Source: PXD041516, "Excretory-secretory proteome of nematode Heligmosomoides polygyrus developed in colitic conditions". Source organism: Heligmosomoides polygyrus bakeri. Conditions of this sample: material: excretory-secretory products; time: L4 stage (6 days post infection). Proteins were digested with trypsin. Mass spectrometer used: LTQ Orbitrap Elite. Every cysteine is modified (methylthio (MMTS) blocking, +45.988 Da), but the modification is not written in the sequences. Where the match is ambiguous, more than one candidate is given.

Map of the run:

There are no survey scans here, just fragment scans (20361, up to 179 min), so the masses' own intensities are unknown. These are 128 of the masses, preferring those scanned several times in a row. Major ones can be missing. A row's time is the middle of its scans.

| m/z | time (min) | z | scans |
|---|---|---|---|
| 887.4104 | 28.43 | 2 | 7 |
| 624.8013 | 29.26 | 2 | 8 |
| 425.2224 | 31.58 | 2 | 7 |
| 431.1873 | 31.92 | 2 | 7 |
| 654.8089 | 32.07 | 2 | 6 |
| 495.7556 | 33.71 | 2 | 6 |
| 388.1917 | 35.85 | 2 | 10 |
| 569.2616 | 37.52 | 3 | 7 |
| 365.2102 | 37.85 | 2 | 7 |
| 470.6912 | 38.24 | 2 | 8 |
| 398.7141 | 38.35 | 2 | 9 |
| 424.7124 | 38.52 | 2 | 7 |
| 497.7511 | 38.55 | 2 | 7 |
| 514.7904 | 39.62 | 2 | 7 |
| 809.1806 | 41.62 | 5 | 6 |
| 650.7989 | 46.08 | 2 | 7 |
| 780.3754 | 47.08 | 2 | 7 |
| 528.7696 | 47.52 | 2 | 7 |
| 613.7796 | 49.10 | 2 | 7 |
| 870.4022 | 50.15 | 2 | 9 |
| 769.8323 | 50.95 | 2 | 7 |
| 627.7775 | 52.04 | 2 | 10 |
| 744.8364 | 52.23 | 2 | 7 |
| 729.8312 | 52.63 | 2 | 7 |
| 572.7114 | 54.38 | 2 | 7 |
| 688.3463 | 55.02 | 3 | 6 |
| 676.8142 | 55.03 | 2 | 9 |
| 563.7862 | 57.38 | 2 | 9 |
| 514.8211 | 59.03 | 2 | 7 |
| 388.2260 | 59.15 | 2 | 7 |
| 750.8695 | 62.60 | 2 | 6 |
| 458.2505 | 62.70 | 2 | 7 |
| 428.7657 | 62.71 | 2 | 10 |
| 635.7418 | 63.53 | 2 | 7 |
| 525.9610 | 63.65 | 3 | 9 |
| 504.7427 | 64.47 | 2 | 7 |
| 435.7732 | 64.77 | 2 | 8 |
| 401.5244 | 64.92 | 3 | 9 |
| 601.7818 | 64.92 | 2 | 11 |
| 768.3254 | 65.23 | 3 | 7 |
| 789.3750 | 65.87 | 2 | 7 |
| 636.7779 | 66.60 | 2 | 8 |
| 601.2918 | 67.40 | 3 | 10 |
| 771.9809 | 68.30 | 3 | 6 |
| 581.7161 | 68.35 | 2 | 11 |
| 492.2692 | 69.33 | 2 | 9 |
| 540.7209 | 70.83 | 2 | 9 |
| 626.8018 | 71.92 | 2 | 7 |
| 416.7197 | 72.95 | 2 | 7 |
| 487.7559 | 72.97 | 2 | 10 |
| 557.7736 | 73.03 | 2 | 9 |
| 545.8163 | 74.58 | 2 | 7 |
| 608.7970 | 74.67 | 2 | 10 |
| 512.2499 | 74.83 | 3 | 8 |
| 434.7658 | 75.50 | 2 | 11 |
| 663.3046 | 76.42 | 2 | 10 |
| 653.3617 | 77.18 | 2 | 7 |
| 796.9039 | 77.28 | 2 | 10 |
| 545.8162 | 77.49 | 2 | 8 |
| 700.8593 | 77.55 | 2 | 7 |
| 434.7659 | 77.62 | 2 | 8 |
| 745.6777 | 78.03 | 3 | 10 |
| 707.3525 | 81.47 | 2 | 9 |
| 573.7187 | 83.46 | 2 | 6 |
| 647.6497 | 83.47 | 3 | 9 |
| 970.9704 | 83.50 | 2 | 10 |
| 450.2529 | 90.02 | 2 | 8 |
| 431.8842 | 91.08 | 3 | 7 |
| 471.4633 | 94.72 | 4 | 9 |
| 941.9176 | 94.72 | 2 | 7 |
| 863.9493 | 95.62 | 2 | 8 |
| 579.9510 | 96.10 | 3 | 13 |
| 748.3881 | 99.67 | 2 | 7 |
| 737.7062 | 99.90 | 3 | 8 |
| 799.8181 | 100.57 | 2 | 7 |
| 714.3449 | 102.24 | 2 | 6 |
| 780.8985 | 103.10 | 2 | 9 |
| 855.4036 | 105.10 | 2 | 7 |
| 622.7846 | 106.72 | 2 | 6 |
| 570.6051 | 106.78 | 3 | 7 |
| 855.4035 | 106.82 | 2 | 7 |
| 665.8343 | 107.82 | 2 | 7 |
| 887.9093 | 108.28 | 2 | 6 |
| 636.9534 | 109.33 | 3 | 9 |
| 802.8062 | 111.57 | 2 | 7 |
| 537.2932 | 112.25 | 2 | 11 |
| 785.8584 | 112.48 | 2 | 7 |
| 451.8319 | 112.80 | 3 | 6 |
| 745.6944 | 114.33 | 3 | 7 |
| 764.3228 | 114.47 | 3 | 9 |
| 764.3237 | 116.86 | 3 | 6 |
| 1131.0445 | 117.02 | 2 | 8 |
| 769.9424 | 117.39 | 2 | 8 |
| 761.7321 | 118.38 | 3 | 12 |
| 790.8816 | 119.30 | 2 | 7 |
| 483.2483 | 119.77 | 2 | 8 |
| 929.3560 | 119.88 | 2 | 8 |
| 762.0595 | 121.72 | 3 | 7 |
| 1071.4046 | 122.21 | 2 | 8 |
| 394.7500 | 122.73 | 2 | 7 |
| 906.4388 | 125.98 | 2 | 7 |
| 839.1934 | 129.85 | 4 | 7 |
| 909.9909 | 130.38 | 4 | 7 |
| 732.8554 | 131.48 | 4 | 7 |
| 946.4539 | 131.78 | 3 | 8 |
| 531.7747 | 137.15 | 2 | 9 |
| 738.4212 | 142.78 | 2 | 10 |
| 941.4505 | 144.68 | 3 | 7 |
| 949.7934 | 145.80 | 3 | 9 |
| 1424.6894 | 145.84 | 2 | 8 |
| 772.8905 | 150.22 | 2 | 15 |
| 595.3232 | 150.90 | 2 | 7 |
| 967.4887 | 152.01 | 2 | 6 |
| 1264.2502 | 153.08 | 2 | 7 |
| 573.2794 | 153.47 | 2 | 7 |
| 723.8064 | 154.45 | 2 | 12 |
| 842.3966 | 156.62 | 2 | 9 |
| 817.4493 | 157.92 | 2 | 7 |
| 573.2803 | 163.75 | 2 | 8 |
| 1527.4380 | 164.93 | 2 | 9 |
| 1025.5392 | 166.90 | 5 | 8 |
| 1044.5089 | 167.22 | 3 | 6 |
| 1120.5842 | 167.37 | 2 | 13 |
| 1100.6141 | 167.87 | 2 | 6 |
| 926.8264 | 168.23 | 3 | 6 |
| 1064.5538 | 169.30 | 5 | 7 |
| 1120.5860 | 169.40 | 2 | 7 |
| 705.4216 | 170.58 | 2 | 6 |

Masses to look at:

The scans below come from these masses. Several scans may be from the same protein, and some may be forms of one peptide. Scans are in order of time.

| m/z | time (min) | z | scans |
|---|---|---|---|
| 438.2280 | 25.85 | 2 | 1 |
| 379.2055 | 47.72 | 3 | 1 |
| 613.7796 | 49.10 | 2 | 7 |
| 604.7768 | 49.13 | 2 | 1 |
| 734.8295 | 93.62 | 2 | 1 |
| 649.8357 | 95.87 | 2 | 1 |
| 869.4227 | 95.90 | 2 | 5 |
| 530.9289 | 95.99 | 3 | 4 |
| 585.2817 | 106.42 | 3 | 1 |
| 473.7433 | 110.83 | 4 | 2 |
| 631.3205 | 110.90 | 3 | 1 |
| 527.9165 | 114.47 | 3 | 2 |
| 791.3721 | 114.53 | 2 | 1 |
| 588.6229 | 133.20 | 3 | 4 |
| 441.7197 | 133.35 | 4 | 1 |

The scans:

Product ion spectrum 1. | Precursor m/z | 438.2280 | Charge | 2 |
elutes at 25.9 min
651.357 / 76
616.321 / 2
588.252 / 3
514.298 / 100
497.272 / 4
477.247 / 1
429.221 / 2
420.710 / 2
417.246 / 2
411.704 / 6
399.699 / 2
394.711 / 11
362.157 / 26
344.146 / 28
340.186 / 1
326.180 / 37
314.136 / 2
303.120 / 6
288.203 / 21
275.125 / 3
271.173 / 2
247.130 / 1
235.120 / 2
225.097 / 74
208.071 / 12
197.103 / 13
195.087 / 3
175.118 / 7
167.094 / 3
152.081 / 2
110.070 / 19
Ion assignments: y(1) +R at 175.118, y(2) +L at 288.203, y(3) +E at 417.246, y(4) +P at 514.298, y(5) +H at 651.357, y(5)++ at 326.180, y(6)++ +H at 394.711, b(2) +SH at 225.097, b(3) +H at 362.157, b(5) +PE at 588.252, y(2)-NH3 at 271.173, y(4)-NH3 at 497.272, b(3)-H2O at 344.146, a(2) at 197.103, prec-H2O++ at 429.221, HP internal at 235.120, HH-CO internal at 247.130, HH internal at 275.125, PEL internal at 340.186, HPEL internal at 477.247, imm(H) at 110.070
Match: SHHPELR (very high)

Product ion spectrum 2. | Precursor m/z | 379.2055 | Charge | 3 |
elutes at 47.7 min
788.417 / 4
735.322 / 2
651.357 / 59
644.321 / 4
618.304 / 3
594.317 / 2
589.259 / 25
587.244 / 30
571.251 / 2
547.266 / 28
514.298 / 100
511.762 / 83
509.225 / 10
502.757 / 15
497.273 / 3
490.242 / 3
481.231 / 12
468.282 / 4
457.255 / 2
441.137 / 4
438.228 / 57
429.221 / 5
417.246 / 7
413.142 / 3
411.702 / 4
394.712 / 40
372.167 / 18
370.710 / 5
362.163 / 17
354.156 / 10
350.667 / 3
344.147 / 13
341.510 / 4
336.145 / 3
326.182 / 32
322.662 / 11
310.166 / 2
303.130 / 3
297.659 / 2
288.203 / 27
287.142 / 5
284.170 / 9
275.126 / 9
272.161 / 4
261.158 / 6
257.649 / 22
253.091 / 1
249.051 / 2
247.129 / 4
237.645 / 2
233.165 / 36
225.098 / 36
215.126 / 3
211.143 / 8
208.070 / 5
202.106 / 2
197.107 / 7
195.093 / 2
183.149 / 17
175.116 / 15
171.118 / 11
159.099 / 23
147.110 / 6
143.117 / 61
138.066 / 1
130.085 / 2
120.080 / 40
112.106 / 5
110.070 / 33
Against scan 1, the neutral mass is about 260.15 Da heavier. Shared peaks include that scan's y(1), y(2), y(3), y(4), y(5), y(5)++ and y(6)++.
Ion assignments: y(1) +R at 175.116, y(2) +L at 288.203, y(3) +E at 417.246, y(4) +P at 514.298, y(4)++ at 257.649, y(5) +H at 651.357, y(5)++ at 326.182, y(6) +H at 788.417, y(6)++ at 394.712, y(7)++ +S at 438.228, y(8)++ +F at 511.762, y(8)+++ at 341.510, b(2) +LF at 261.158, y(4)-NH3 at 497.273, y(7)-H2O++ at 429.221, y(8)-H2O++ at 502.757, a(2) at 233.165, SH internal at 225.098, HH-CO internal at 247.129, HH internal at 275.126, FSH-H2O internal at 354.156, FSH internal at 372.167, FSHH internal at 509.225, imm(H) at 110.070, imm(F) at 120.080
Match: LFSHHPELR (very high)

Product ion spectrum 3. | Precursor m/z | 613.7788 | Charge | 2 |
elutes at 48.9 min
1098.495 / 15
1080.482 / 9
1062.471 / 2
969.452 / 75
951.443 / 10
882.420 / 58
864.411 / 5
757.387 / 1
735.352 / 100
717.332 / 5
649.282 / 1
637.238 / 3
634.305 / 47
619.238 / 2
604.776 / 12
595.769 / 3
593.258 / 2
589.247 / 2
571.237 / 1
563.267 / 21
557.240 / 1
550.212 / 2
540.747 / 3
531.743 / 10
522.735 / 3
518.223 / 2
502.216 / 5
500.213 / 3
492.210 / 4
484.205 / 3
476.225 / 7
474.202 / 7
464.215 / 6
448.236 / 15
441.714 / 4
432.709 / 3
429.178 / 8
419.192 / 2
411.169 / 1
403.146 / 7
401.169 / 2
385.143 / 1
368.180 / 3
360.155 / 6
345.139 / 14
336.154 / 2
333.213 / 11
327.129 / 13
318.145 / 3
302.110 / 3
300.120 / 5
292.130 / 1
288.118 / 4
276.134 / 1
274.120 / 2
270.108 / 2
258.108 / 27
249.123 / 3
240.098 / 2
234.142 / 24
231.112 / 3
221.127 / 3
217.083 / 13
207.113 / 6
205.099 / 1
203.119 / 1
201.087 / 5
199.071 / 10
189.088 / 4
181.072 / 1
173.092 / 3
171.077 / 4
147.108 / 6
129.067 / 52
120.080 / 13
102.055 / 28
Ion assignments: y(2) +SK at 234.142, y(3) +V at 333.213, y(4) +D at 448.236, y(5) +D at 563.267, y(6) +A at 634.305, y(7) +T at 735.352, y(7)++ at 368.180, y(8) +F at 882.420, y(8)++ at 441.714, y(9) +S at 969.452, y(10) +E at 1098.495, b(2) +GA at 129.067, b(3) +E at 258.108, b(4) +S at 345.139, b(5) +F at 492.210, b(6) +T at 593.258, y(8)-H2O at 864.411, y(8)-H2O++ at 432.709, y(9)-H2O at 951.443, y(9)-H2O++ at 476.225, y(10)-H2O at 1080.482, y(10)-H2O++ at 540.747, b(3)-H2O at 240.098, b(4)-H2O at 327.129, b(5)-H2O at 474.202, a(5) at 464.215, prec-H2O++ at 604.776, TA internal at 173.092, ES-CO internal at 189.088, ES-H2O internal at 199.071, AE internal at 201.087, ES internal at 217.083, FT-CO internal at 221.127, FT-H2O internal at 231.112, FT internal at 249.123, AES-H2O internal at 270.108, AES internal at 288.118, SFT-H2O internal at 318.145, SFT internal at 336.154, ADDV internal at 401.169, TADD internal at 403.146, imm(E) at 102.055, imm(F) at 120.080
Match: GAESFTADDVSK (very high)

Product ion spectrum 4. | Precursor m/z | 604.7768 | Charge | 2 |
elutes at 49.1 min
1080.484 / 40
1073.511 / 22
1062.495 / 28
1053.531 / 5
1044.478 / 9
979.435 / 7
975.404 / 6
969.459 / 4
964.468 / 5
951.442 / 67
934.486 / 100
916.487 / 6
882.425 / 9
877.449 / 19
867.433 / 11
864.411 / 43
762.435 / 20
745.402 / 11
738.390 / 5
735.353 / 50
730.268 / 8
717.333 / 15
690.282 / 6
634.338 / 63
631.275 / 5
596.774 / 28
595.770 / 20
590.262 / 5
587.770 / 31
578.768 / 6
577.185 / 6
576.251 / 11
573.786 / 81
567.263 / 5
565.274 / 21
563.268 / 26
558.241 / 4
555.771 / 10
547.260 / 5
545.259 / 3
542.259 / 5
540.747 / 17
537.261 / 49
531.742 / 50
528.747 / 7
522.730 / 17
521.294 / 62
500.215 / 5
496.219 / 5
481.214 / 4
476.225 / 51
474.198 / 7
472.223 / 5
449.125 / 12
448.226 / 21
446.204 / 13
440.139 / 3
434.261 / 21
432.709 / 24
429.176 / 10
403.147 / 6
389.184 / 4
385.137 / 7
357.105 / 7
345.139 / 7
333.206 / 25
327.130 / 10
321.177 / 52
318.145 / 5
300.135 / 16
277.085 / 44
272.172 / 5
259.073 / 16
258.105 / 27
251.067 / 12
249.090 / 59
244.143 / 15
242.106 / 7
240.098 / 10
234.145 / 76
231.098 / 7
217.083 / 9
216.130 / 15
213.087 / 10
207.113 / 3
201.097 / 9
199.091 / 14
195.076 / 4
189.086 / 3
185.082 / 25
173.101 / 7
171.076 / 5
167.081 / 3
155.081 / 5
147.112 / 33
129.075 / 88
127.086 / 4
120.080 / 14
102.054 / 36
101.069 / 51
Compared with scan 3, the neutral mass is about 18.00 Da lighter. Shared peaks include that scan's b(3), b(4), y(2) and y(5). Shifted by that mass, divided by the ion's charge: that scan's y(7) to 717.333, y(8) to 864.411, y(8)++ to 432.709, y(9) to 951.442, y(10) to 1080.484.
Ion assignments: y(1) +K at 147.112, y(2) +S at 234.145, y(5) +DDV at 563.268, y(7) +T[-18.0106]A at 717.333, y(8) +F at 864.411, y(8)++ at 432.709, y(9) +S at 951.442, y(9)++ at 476.225, y(10) +E at 1080.484, y(10)++ at 540.747, b(3) +GAE at 258.105, b(4) +S at 345.139, b(10) at 975.404, y(5)-H2O at 545.259, y(10)-H2O++ at 531.742, y(11)-H2O++ at 567.263, b(3)-H2O at 240.098, b(4)-H2O at 327.130, b(5)-H2O at 474.198, a(2) at 101.069, prec-H2O++ at 595.770, SFT[-18.0106]-H2O internal at 300.135, SFT[-18.0106] internal at 318.145, T[-18.0106]ADD internal at 385.137, SFT[-18.0106]A internal at 389.184, imm(E) at 102.054, imm(F) at 120.080
Match: GAESFT[-18.0106]ADDVSK (moderate)

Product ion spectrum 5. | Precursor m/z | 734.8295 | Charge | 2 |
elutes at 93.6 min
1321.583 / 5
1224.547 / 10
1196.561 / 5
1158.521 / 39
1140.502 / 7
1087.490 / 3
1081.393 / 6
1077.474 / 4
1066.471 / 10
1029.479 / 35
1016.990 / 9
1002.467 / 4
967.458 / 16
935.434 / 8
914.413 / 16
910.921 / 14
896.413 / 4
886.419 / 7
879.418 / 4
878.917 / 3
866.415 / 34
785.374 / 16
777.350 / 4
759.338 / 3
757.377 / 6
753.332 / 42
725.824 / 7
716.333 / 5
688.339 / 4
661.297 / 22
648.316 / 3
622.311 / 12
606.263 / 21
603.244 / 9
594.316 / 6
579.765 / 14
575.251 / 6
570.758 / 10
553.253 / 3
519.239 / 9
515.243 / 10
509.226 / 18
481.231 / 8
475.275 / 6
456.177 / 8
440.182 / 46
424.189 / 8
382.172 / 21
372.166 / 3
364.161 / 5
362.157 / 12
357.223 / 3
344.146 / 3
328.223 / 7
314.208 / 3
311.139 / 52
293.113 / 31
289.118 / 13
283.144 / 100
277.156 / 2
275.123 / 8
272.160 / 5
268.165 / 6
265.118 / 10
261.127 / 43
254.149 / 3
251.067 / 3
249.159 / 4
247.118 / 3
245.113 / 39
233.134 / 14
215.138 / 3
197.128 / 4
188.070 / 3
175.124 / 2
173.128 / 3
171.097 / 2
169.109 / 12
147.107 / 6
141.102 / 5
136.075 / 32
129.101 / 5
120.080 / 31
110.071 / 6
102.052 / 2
Ion assignments: y(2) +PE at 245.113, y(3) +H at 382.172, y(5) +SH at 606.263, y(6) +F at 753.332, y(7) +L at 866.415, y(8) +Y at 1029.479, y(8)++ at 515.243, y(9) +E at 1158.521, y(9)++ at 579.765, b(2) +FY at 311.139, b(3) +E at 440.182, b(4) +Y at 603.244, b(5) +L at 716.333, b(8) +FSH at 1087.490, b(9) +H at 1224.547, y(3)-H2O at 364.161, y(9)-H2O at 1140.502, y(9)-H2O++ at 570.758, a(2) at 283.144, a(4) at 575.251, a(5) at 688.339, prec-H2O++ at 725.824, YL-CO internal at 249.159, YE-CO internal at 265.118, HH internal at 275.123, YL internal at 277.156, YE internal at 293.113, SHH-H2O internal at 344.146, SHH internal at 362.157, FSH internal at 372.166, YEY internal at 456.177, FSHH internal at 509.226, imm(H) at 110.071, imm(F) at 120.080, imm(Y) at 136.075
Match: FYEYLFSHHPE (very high)

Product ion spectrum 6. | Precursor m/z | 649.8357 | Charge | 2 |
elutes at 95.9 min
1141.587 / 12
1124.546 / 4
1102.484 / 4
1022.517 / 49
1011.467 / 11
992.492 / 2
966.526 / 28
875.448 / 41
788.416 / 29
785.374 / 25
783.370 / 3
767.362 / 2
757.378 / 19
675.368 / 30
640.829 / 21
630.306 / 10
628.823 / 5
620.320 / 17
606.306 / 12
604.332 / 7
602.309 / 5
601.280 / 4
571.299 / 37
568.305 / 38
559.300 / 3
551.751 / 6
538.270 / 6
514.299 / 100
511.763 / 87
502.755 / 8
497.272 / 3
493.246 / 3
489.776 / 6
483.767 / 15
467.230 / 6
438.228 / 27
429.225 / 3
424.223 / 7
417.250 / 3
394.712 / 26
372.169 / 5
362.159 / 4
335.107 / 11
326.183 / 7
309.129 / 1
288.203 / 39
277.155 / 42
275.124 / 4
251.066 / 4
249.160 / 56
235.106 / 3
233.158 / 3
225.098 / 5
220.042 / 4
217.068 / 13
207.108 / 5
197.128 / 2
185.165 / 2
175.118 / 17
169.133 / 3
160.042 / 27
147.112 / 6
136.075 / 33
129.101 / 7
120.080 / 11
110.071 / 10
Relative to scan 2, this peptide measures about 163.06 Da heavier. Recurring here: that scan's y(2), y(3), y(4), y(5)++, y(6), y(6)++, y(7)++ and y(8)++. Shifted by that mass: that scan's b(2) to 424.223 (b(3) here).
Ion assignments: y(1) +R at 175.118, y(2) +L at 288.203, y(3) +E at 417.250, y(4) +P at 514.299, y(5)++ +H at 326.183, y(6) +H at 788.416, y(6)++ at 394.712, y(7) +S at 875.448, y(7)++ at 438.228, y(8) +F at 1022.517, y(8)++ at 511.763, y(9)++ +L at 568.305, b(2) +YL at 277.155, b(3) +F at 424.223, b(6) +SHH at 785.374, b(8) +PE at 1011.467, b(9) +L at 1124.546, y(4)-NH3 at 497.272, y(7)-H2O++ at 429.225, y(8)-H2O++ at 502.755, y(9)-H2O++ at 559.300, b(4)-H2O at 493.246, b(5)-H2O at 630.306, b(6)-H2O at 767.362, a(2) at 249.160, a(6) at 757.378, prec-H2O++ at 640.829, SH internal at 225.098, FS internal at 235.106, HH internal at 275.124, SHH internal at 362.159, FSH internal at 372.169, imm(H) at 110.071, imm(F) at 120.080, imm(Y) at 136.075
Match: YLFSHHPELR (very high)

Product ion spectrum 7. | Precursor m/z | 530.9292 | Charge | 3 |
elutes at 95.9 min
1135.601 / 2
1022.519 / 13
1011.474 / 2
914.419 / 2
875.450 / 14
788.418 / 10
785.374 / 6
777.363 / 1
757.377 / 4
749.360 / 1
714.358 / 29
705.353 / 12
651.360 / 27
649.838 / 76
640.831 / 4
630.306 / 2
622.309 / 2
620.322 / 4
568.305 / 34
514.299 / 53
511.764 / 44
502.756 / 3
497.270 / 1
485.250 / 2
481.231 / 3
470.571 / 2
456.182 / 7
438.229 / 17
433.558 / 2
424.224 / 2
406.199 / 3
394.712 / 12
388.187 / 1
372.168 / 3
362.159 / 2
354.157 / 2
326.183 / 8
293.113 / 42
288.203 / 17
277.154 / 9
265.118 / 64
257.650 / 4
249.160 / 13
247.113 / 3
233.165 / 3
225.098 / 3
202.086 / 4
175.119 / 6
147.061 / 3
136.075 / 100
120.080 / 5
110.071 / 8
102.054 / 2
Relative to scan 6, this peptide measures about 292.11 Da heavier. Recurring here: that scan's y(5)++, y(6), y(6)++, y(7), y(7)++, y(8), y(8)++ and y(9)++.
Ion assignments: y(1) +R at 175.119, y(2) +L at 288.203, y(4) +PE at 514.299, y(5) +H at 651.360, y(5)++ at 326.183, y(6) +H at 788.418, y(6)++ at 394.712, y(7) +S at 875.450, y(7)++ at 438.229, y(8) +F at 1022.519, y(8)++ at 511.764, y(9) +L at 1135.601, y(9)++ at 568.305, y(10)++ +Y at 649.838, y(10)+++ at 433.558, y(11)++ +E at 714.358, b(2) +YE at 293.113, b(3) +Y at 456.182, y(4)-NH3 at 497.270, y(8)-H2O++ at 502.756, y(10)-H2O++ at 640.831, y(11)-H2O++ at 705.353, a(2) at 265.118, SH internal at 225.098, YL-CO internal at 249.160, YL internal at 277.154, FSH-H2O internal at 354.157, SHH internal at 362.159, FSH internal at 372.168, EYL-H2O internal at 388.187, EYL internal at 406.199, YLF internal at 424.224, LFSH internal at 485.250, imm(E) at 102.054, imm(H) at 110.071, imm(F) at 120.080, imm(Y) at 136.075
Match: YEYLFSHHPELR (very high)

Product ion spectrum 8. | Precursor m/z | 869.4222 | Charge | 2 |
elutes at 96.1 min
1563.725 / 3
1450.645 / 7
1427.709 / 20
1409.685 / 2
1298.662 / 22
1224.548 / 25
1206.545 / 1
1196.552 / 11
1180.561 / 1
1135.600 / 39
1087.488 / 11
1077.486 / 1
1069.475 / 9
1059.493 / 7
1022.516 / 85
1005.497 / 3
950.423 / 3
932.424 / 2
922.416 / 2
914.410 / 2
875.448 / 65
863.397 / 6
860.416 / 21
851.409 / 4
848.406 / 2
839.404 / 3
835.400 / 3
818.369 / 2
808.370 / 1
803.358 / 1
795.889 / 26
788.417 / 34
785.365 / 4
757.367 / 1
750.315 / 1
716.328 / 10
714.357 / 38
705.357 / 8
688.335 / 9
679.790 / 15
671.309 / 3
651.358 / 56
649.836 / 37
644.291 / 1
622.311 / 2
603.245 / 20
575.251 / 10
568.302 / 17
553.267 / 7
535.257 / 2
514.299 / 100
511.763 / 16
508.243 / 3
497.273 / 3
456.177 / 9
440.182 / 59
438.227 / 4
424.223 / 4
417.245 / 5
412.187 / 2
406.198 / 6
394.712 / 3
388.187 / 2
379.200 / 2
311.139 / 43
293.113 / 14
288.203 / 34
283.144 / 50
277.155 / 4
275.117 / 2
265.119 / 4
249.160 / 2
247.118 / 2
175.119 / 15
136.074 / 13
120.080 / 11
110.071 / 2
Relative to scan 7, the neutral mass is about 147.06 Da heavier. Shared peaks include scan 7's y(7), y(7)++, y(8), y(8)++, y(9), y(9)++, y(10)++ and y(11)++. Moved by the same mass: that scan's b(2) to 440.182 (b(3) here), b(3) to 603.245 (b(4) here).
Ion assignments: y(1) +R at 175.119, y(2) +L at 288.203, y(3) +E at 417.245, y(4) +P at 514.299, y(5) +H at 651.358, y(6) +H at 788.417, y(6)++ at 394.712, y(7) +S at 875.448, y(7)++ at 438.227, y(8) +F at 1022.516, y(8)++ at 511.763, y(9) +L at 1135.600, y(9)++ at 568.302, y(10) +Y at 1298.662, y(10)++ at 649.836, y(11) +E at 1427.709, y(11)++ at 714.357, y(12)++ +Y at 795.889, b(2) +FY at 311.139, b(3) +E at 440.182, b(4) +Y at 603.245, b(5) +L at 716.328, b(6) +F at 863.397, b(7) +S at 950.423, b(8) +H at 1087.488, b(9) +H at 1224.548, b(11) +PE at 1450.645, b(12) +L at 1563.725, y(4)-NH3 at 497.273, y(8)-NH3 at 1005.497, y(11)-H2O at 1409.685, y(11)-H2O++ at 705.357, b(7)-H2O at 932.424, b(8)-H2O at 1069.475, b(9)-H2O at 1206.545, a(2) at 283.144, a(3) at 412.187, a(4) at 575.251, a(5) at 688.335, a(6) at 835.400, a(8) at 1059.493, a(9) at 1196.552, prec-H2O++ at 860.416, YL-CO internal at 249.160, YE-CO internal at 265.119, YL internal at 277.155, YE internal at 293.113, EYL-H2O internal at 388.187, EYL internal at 406.198, YLF internal at 424.223, YEY internal at 456.177, EYLF internal at 553.267, imm(H) at 110.071, imm(F) at 120.080, imm(Y) at 136.074
Match: FYEYLFSHHPELR (very high)

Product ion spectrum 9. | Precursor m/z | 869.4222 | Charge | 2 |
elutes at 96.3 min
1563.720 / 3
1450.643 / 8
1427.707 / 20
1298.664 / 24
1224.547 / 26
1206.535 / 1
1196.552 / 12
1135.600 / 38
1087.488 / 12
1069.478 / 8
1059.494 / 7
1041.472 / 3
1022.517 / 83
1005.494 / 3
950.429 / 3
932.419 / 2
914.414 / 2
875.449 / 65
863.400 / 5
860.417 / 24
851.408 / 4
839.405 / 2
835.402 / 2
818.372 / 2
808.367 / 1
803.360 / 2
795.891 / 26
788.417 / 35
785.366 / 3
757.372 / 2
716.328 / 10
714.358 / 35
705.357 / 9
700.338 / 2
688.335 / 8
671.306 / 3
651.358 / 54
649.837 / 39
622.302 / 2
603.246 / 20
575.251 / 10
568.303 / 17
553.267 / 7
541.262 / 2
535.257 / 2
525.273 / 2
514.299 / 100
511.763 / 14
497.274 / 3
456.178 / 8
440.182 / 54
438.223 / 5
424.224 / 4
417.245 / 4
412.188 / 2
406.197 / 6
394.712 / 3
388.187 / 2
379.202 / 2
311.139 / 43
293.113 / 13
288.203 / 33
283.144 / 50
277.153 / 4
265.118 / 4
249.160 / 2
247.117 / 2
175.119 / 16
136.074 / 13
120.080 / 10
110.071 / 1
The same precursor as scan 8 and at about the same time. The peaks in common include that scan's y(8)++, y(9), y(9)++, y(10), y(10)++, y(11), y(11)++ and y(12)++.
Ion assignments: y(1) +R at 175.119, y(2) +L at 288.203, y(3) +E at 417.245, y(4) +P at 514.299, y(5) +H at 651.358, y(6) +H at 788.417, y(6)++ at 394.712, y(7) +S at 875.449, y(7)++ at 438.223, y(8) +F at 1022.517, y(8)++ at 511.763, y(9) +L at 1135.600, y(9)++ at 568.303, y(10) +Y at 1298.664, y(10)++ at 649.837, y(11) +E at 1427.707, y(11)++ at 714.358, y(12)++ +Y at 795.891, b(2) +FY at 311.139, b(3) +E at 440.182, b(4) +Y at 603.246, b(5) +L at 716.328, b(6) +F at 863.400, b(7) +S at 950.429, b(8) +H at 1087.488, b(9) +H at 1224.547, b(11) +PE at 1450.643, b(12) +L at 1563.720, y(4)-NH3 at 497.274, y(8)-NH3 at 1005.494, y(11)-H2O++ at 705.357, b(7)-H2O at 932.419, b(8)-H2O at 1069.478, b(9)-H2O at 1206.535, a(2) at 283.144, a(3) at 412.188, a(4) at 575.251, a(5) at 688.335, a(6) at 835.402, a(8) at 1059.494, a(9) at 1196.552, prec-H2O++ at 860.417, YL-CO internal at 249.160, YE-CO internal at 265.118, YL internal at 277.153, YE internal at 293.113, EYL-H2O internal at 388.187, EYL internal at 406.197, YLF internal at 424.224, YEY internal at 456.178, EYLF internal at 553.267, imm(H) at 110.071, imm(F) at 120.080, imm(Y) at 136.074
Match: FYEYLFSHHPELR (very high)

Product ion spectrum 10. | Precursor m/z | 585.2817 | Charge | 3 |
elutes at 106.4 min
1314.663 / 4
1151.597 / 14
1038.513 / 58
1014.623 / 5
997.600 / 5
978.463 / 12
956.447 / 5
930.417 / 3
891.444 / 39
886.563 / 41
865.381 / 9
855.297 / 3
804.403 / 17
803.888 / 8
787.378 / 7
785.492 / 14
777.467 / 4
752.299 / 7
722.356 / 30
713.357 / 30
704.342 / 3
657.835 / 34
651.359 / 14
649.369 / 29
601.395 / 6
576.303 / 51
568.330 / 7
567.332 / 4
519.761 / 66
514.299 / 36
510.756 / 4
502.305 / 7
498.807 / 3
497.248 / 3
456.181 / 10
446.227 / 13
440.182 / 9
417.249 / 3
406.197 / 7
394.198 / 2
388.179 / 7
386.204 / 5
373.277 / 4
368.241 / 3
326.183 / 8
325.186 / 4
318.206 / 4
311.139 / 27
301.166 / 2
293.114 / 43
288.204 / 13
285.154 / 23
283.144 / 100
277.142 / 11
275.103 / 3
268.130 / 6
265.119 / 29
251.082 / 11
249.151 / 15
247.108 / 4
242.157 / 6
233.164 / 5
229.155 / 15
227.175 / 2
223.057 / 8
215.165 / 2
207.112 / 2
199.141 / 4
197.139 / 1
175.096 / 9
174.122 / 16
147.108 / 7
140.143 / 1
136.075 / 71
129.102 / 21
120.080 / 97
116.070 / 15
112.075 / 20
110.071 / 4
Compared with scan 8, this peptide measures about 15.99 Da heavier. Shared peaks include that scan's b(2), b(3), y(2), y(3), y(4) and y(5). Moved by the same mass, divided by the ion's charge: that scan's y(7) to 891.444, y(7)++ to 446.227, y(8) to 1038.513, y(8)++ to 519.761, y(9) to 1151.597.
Ion assignments: y(2) +LR at 288.204, y(3) +E at 417.249, y(4) +P at 514.299, y(5) +H at 651.359, y(5)++ at 326.183, y(7) +SH[+15.9949] at 891.444, y(7)++ at 446.227, y(8) +F at 1038.513, y(8)++ at 519.761, y(9) +L at 1151.597, y(9)++ at 576.303, y(10) +Y at 1314.663, y(10)++ at 657.835, y(11)++ +E at 722.356, y(12)++ +Y at 803.888, b(2) +FY at 311.139, b(3) +E at 440.182, y(6)-NH3++ at 394.198, y(8)-H2O++ at 510.756, y(11)-H2O++ at 713.357, a(2) at 283.144, YE-CO internal at 265.119, YE-H2O internal at 275.103, YE internal at 293.114, EYL internal at 406.197, YEY internal at 456.181, imm(H) at 110.071, imm(F) at 120.080, imm(Y) at 136.075
Match: FYEYLFSH[+15.9949]HPELR (moderate)

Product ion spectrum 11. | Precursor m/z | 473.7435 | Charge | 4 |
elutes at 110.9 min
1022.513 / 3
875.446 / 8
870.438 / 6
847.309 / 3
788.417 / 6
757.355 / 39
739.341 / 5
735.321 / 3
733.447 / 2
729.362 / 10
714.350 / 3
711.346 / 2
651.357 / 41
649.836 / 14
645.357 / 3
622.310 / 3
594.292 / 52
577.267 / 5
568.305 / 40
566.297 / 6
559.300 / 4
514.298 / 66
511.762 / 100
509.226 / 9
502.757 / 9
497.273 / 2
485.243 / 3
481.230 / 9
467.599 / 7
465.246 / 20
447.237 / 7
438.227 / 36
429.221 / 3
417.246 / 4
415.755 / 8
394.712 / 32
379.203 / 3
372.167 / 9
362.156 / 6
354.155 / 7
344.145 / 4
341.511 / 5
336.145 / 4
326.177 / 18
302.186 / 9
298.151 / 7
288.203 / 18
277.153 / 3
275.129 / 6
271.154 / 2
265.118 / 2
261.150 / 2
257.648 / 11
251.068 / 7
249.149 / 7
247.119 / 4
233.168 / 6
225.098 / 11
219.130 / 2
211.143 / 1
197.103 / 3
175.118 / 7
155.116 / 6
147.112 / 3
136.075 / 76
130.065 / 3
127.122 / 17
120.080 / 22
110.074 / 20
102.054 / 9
Against scan 8, this peptide measures about 154.12 Da heavier. The peaks in common include scan 8's y(6)++, y(7), y(7)++, y(8), y(8)++, y(9)++, y(10)++ and y(11)++. Moved by the same mass: that scan's b(2) to 465.246 (b(3) here), b(3) to 594.292 (b(4) here), b(4) to 757.355 (b(5) here), b(5) to 870.438 (b(6) here).
Ion assignments: y(1) +R at 175.118, y(2) +L at 288.203, y(3) +E at 417.246, y(4) +P at 514.298, y(5) +H at 651.357, y(6) +H at 788.417, y(6)++ at 394.712, y(7) +S at 875.446, y(7)++ at 438.227, y(8) +F at 1022.513, y(8)++ at 511.762, y(8)+++ at 341.511, y(9)++ +L at 568.305, y(9)+++ at 379.203, y(10)++ +Y at 649.836, y(11)++ +E at 714.350, b(1) +[+26.0157]-K at 155.116, b(2) +F at 302.186, b(3) +Y at 465.246, b(4) +E at 594.292, b(5) +Y at 757.355, b(6) +L at 870.438, y(4)-NH3 at 497.273, y(7)-H2O++ at 429.221, y(8)-H2O++ at 502.757, y(9)-H2O++ at 559.300, b(3)-H2O at 447.237, b(4)-NH3 at 577.267, b(5)-H2O at 739.341, a(1) at 127.122, a(4) at 566.297, a(5) at 729.362, SH-CO internal at 197.103, SH internal at 225.098, YL internal at 277.153, SHH-H2O internal at 344.145, FSH-H2O internal at 354.155, SHH internal at 362.156, FSH internal at 372.167, FSHH internal at 509.226, imm(E) at 102.054, imm(F) at 120.080, imm(Y) at 136.075
Match: [+26.0157]-KFYEYLFSHHPELR (high)

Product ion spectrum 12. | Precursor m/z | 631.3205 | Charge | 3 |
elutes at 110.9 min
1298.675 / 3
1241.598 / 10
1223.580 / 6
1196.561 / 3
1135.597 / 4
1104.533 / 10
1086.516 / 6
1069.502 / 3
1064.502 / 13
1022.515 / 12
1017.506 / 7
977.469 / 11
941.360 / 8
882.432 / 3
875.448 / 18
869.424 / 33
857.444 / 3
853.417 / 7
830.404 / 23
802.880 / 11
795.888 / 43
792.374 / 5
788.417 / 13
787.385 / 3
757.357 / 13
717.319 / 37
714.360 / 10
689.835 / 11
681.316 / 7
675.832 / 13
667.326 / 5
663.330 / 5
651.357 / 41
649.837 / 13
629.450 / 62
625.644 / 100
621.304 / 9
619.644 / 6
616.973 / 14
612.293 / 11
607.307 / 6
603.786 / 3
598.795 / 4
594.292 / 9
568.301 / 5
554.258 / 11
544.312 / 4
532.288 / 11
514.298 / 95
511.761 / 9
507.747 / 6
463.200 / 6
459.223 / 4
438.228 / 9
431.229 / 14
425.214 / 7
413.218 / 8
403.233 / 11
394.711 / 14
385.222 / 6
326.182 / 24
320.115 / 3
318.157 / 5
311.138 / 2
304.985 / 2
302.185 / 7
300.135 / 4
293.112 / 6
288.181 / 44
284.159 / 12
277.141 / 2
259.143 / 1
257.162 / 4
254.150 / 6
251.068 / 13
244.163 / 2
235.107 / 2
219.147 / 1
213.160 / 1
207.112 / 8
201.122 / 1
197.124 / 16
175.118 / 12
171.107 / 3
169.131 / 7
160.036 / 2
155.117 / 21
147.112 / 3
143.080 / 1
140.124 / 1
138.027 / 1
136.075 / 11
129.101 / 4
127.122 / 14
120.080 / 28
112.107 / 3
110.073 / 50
Same neutral mass as scan 11, at another charge and at about the same time. The peaks in common include that scan's y(6)++, y(7), y(7)++, y(8), y(8)++, y(9)++, y(10)++ and y(11)++.
Ion assignments: y(1) +R at 175.118, y(4) +PEL at 514.298, y(5) +H at 651.357, y(5)++ at 326.182, y(6) +H at 788.417, y(6)++ at 394.711, y(7) +S at 875.448, y(7)++ at 438.228, y(8) +F at 1022.515, y(8)++ at 511.761, y(9) +L at 1135.597, y(9)++ at 568.301, y(10) +Y at 1298.675, y(10)++ at 649.837, y(11)++ +E at 714.360, y(12)++ +Y at 795.888, y(13)++ +F at 869.424, b(1) +[+26.0157]-K at 155.117, b(2) +F at 302.185, b(4) +YE at 594.292, b(5) +Y at 757.357, b(7) +LF at 1017.506, b(8) +S at 1104.533, b(9) +H at 1241.598, b(9)++ at 621.304, b(10)++ +H at 689.835, b(12)++ +PE at 802.880, y(7)-H2O at 857.444, b(6)-NH3 at 853.417, b(8)-H2O at 1086.516, b(9)-H2O at 1223.580, b(9)-H2O++ at 612.293, b(10)-NH3++ at 681.316, a(1) at 127.122, prec-NH3+++ at 625.644, FS-CO internal at 207.112, FS internal at 235.107, YE internal at 293.112, FY internal at 311.138, imm(H) at 110.073, imm(F) at 120.080, imm(Y) at 136.075
Match: [+26.0157]-KFYEYLFSHHPELR (high)

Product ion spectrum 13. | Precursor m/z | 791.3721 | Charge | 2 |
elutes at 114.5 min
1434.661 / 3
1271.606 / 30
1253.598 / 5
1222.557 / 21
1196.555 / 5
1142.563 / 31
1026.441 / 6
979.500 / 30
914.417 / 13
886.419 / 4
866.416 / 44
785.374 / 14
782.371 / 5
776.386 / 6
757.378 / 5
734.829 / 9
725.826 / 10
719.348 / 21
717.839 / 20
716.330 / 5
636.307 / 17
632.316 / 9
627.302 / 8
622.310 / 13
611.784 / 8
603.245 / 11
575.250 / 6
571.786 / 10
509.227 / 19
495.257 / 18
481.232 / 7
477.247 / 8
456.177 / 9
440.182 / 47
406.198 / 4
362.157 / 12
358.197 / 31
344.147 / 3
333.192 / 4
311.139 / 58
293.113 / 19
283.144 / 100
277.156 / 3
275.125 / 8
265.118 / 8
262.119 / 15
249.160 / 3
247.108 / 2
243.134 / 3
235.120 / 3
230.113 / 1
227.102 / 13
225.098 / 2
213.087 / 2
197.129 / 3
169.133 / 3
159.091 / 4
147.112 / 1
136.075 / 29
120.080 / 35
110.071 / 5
Compared with scan 5, this peptide measures about 113.09 Da heavier. Shared peaks include scan 5's b(2), b(3), b(4) and b(5). Shifted by that mass: that scan's y(2) to 358.197 (y(3) here), y(3) to 495.257 (y(4) here), y(5) to 719.348 (y(6) here), y(6) to 866.416 (y(7) here), y(7) to 979.500 (y(8) here).
Ion assignments: y(3) +PEL at 358.197, y(4) +H at 495.257, y(5) +H at 632.316, y(6) +S at 719.348, y(7) +F at 866.416, y(8) +L at 979.500, y(9) +Y at 1142.563, y(9)++ at 571.786, y(10) +E at 1271.606, y(10)++ at 636.307, y(11) +Y at 1434.661, y(11)++ at 717.839, b(2) +FY at 311.139, b(3) +E at 440.182, b(4) +Y at 603.245, b(5) +L at 716.330, b(11)++ at 725.826, y(2)-H2O at 243.134, y(4)-H2O at 477.247, y(10)-H2O at 1253.598, y(10)-H2O++ at 627.302, a(2) at 283.144, a(4) at 575.250, prec-H2O++ at 782.371, SH internal at 225.098, PE internal at 227.102, HP internal at 235.120, YL-CO internal at 249.160, YE-CO internal at 265.118, HH internal at 275.125, YL internal at 277.156, YE internal at 293.113, SHH-H2O internal at 344.147, SHH internal at 362.157, EYL internal at 406.198, YEY internal at 456.177, FSHH internal at 509.227, imm(H) at 110.071, imm(F) at 120.080, imm(Y) at 136.075
Match: FYEYLFSHHPEL (very high)

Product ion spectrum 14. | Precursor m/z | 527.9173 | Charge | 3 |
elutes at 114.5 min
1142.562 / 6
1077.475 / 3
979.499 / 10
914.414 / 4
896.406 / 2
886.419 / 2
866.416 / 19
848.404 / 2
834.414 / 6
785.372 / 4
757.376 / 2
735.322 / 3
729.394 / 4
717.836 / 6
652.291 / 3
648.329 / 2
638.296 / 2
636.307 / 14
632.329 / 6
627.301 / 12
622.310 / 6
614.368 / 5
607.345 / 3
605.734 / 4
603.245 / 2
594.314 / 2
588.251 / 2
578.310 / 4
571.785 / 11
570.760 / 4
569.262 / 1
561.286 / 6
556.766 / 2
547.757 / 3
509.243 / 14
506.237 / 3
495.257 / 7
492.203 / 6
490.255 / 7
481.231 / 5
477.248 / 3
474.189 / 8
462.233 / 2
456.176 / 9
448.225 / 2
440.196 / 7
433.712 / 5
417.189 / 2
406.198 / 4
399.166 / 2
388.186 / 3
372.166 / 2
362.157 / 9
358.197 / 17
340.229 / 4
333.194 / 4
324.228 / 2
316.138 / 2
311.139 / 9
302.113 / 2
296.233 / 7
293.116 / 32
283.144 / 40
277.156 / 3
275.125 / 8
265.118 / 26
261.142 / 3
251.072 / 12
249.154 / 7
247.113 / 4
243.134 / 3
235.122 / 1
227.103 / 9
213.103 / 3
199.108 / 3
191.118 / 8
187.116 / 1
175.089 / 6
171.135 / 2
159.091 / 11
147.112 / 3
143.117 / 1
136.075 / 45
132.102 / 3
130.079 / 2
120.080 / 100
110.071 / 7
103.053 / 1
The same neutral mass as scan 13, in a different charge state and at about the same time. Shared peaks include that scan's y(3), y(4), y(7), y(8), y(9), y(9)++, y(10)++ and y(11)++.
Ion assignments: y(1) +L at 132.102, y(2) +E at 261.142, y(3) +P at 358.197, y(4) +H at 495.257, y(7) +FSH at 866.416, y(7)++ at 433.712, y(8) +L at 979.499, y(8)++ at 490.255, y(9) +Y at 1142.562, y(9)++ at 571.785, y(10)++ +E at 636.307, y(11)++ +Y at 717.836, b(2) +FY at 311.139, b(4) +EY at 603.245, y(2)-H2O at 243.134, y(4)-H2O at 477.248, y(7)-H2O at 848.404, y(10)-H2O++ at 627.301, a(2) at 283.144, PE-CO internal at 199.108, PE internal at 227.103, HH internal at 275.125, YL internal at 277.156, SHH internal at 362.157, FSH internal at 372.166, EYL-H2O internal at 388.186, EYL internal at 406.198, YEY internal at 456.176, YEYL internal at 569.262, imm(H) at 110.071, imm(F) at 120.080, imm(Y) at 136.075
Match: FYEYLFSHHPEL (very high)

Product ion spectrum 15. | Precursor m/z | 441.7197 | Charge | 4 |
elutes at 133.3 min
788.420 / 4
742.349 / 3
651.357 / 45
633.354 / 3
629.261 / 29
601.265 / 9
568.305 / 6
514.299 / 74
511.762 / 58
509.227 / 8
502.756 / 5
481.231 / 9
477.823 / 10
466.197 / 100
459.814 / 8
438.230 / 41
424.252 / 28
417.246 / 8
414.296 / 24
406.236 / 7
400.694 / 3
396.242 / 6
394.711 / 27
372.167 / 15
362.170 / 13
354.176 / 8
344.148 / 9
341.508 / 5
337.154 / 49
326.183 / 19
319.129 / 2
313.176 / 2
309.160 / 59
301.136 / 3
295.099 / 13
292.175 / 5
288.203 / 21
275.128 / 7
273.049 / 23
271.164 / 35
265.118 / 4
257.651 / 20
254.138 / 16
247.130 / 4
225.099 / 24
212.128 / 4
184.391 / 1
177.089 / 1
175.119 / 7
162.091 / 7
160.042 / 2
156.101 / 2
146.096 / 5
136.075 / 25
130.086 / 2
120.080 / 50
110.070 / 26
Compared with scan 8, this peptide measures about 26.02 Da heavier. Recurring here: that scan's y(3), y(4), y(5), y(6), y(6)++, y(7)++, y(8)++ and y(9)++. Moved by the same mass: that scan's b(2) to 337.154, b(3) to 466.197, b(4) to 629.261, b(5) to 742.349.
Ion assignments: y(1) +R at 175.119, y(2) +L at 288.203, y(3) +E at 417.246, y(4) +P at 514.299, y(4)++ at 257.651, y(5) +H at 651.357, y(5)++ at 326.183, y(6) +H at 788.420, y(6)++ at 394.711, y(7)++ +S at 438.230, y(8)++ +F at 511.762, y(8)+++ at 341.508, y(9)++ +L at 568.305, b(2) +[+26.0157]-FY at 337.154, b(3) +E at 466.197, b(4) +Y at 629.261, b(5) +L at 742.349, y(5)-H2O at 633.354, y(8)-H2O++ at 502.756, a(1) at 146.096, a(2) at 309.160, a(4) at 601.265, SH internal at 225.099, HH-CO internal at 247.130, HH internal at 275.128, FSH internal at 372.167, FSHH internal at 509.227, imm(H) at 110.070, imm(F) at 120.080, imm(Y) at 136.075
Match: [+26.0157]-FYEYLFSHHPELR (high)

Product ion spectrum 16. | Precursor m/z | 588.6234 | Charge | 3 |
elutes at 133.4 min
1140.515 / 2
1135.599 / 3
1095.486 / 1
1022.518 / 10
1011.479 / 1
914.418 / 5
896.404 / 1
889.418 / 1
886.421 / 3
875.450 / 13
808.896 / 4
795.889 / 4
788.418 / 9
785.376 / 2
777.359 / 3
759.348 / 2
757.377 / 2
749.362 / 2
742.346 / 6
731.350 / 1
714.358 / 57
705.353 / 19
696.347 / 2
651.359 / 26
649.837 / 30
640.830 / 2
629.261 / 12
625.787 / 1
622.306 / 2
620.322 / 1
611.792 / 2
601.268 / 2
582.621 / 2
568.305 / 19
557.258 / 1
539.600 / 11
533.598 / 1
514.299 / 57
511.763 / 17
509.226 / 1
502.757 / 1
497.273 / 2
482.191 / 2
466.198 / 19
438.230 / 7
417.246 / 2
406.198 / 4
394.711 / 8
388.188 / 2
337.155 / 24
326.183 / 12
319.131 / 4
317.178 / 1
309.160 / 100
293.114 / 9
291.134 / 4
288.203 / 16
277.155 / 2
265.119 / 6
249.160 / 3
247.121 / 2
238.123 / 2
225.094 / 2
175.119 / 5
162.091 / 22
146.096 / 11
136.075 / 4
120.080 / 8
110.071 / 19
Same neutral mass as scan 15, at another charge and at about the same time. The peaks in common include that scan's y(4), y(5), y(5)++, y(6), y(6)++, y(7)++, y(8)++ and y(9)++.
Ion assignments: y(1) +R at 175.119, y(2) +L at 288.203, y(3) +E at 417.246, y(4) +P at 514.299, y(5) +H at 651.359, y(5)++ at 326.183, y(6) +H at 788.418, y(6)++ at 394.711, y(7) +S at 875.450, y(7)++ at 438.230, y(8) +F at 1022.518, y(8)++ at 511.763, y(9) +L at 1135.599, y(9)++ at 568.305, y(10)++ +Y at 649.837, y(11)++ +E at 714.358, y(12)++ +Y at 795.889, b(2) +[+26.0157]-FY at 337.155, b(3) +E at 466.198, b(4) +Y at 629.261, b(5) +L at 742.346, b(6) +F at 889.418, b(8)++ +SH at 557.258, b(9)++ +H at 625.787, y(4)-NH3 at 497.273, y(5)-H2O++ at 317.178, y(8)-H2O++ at 502.757, y(10)-H2O++ at 640.830, y(11)-H2O++ at 705.353, b(8)-H2O at 1095.486, a(1) at 146.096, a(2) at 309.160, a(4) at 601.268, prec-H2O+++ at 582.621, YL-CO internal at 249.160, YE-CO internal at 265.119, YL internal at 277.155, YE internal at 293.114, EYL-H2O internal at 388.188, EYL internal at 406.198, FSHH internal at 509.226, imm(H) at 110.071, imm(F) at 120.080, imm(Y) at 136.075
Match: [+26.0157]-FYEYLFSHHPELR (high)

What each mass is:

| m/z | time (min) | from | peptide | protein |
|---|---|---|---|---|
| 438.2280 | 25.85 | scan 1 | SHHPELR | GLOBIN domain-containing protein (A0A183FC19) |
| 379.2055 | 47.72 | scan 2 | LFSHHPELR | GLOBIN domain-containing protein (A0A183FC19) |
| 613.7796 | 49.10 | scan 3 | GAESFTADDVSK | GLOBIN domain-containing protein (A0A183FC19) |
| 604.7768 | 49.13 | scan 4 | GAESFT[-18.0106]ADDVSK (uncertain) | GLOBIN domain-containing protein (A0A183FC19), if the peptide is right |
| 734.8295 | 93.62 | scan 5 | FYEYLFSHHPE | GLOBIN domain-containing protein (A0A183FC19) |
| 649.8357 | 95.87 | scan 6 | YLFSHHPELR | GLOBIN domain-containing protein (A0A183FC19) |
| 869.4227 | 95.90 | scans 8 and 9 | FYEYLFSHHPELR | GLOBIN domain-containing protein (A0A183FC19) |
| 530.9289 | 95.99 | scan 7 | YEYLFSHHPELR | GLOBIN domain-containing protein (A0A183FC19) |
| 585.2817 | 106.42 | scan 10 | FYEYLFSH[+15.9949]HPELR (uncertain) | GLOBIN domain-containing protein (A0A183FC19), if the peptide is right |
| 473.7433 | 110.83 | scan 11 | [+26.0157]-KFYEYLFSHHPELR | GLOBIN domain-containing protein (A0A183FC19) |
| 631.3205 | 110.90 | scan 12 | [+26.0157]-KFYEYLFSHHPELR | GLOBIN domain-containing protein (A0A183FC19) |
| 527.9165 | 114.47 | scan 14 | FYEYLFSHHPEL | GLOBIN domain-containing protein (A0A183FC19) |
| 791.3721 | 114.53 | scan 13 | FYEYLFSHHPEL | GLOBIN domain-containing protein (A0A183FC19) |
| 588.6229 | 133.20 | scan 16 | [+26.0157]-FYEYLFSHHPELR | GLOBIN domain-containing protein (A0A183FC19) |
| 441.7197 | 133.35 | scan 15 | [+26.0157]-FYEYLFSHHPELR | GLOBIN domain-containing protein (A0A183FC19) |

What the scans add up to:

- Scans 1, 2, 3, 5, 6, 7, 8, 9, 11, 12, 13, 14, 15 and 16: 9 peptides of GLOBIN domain-containing protein (HPBE_LOCUS3712, A0A183FC19). These scans cover residues 31-44 and 49-60 of its 158 residues. Scans 4 and 10 may belong here too.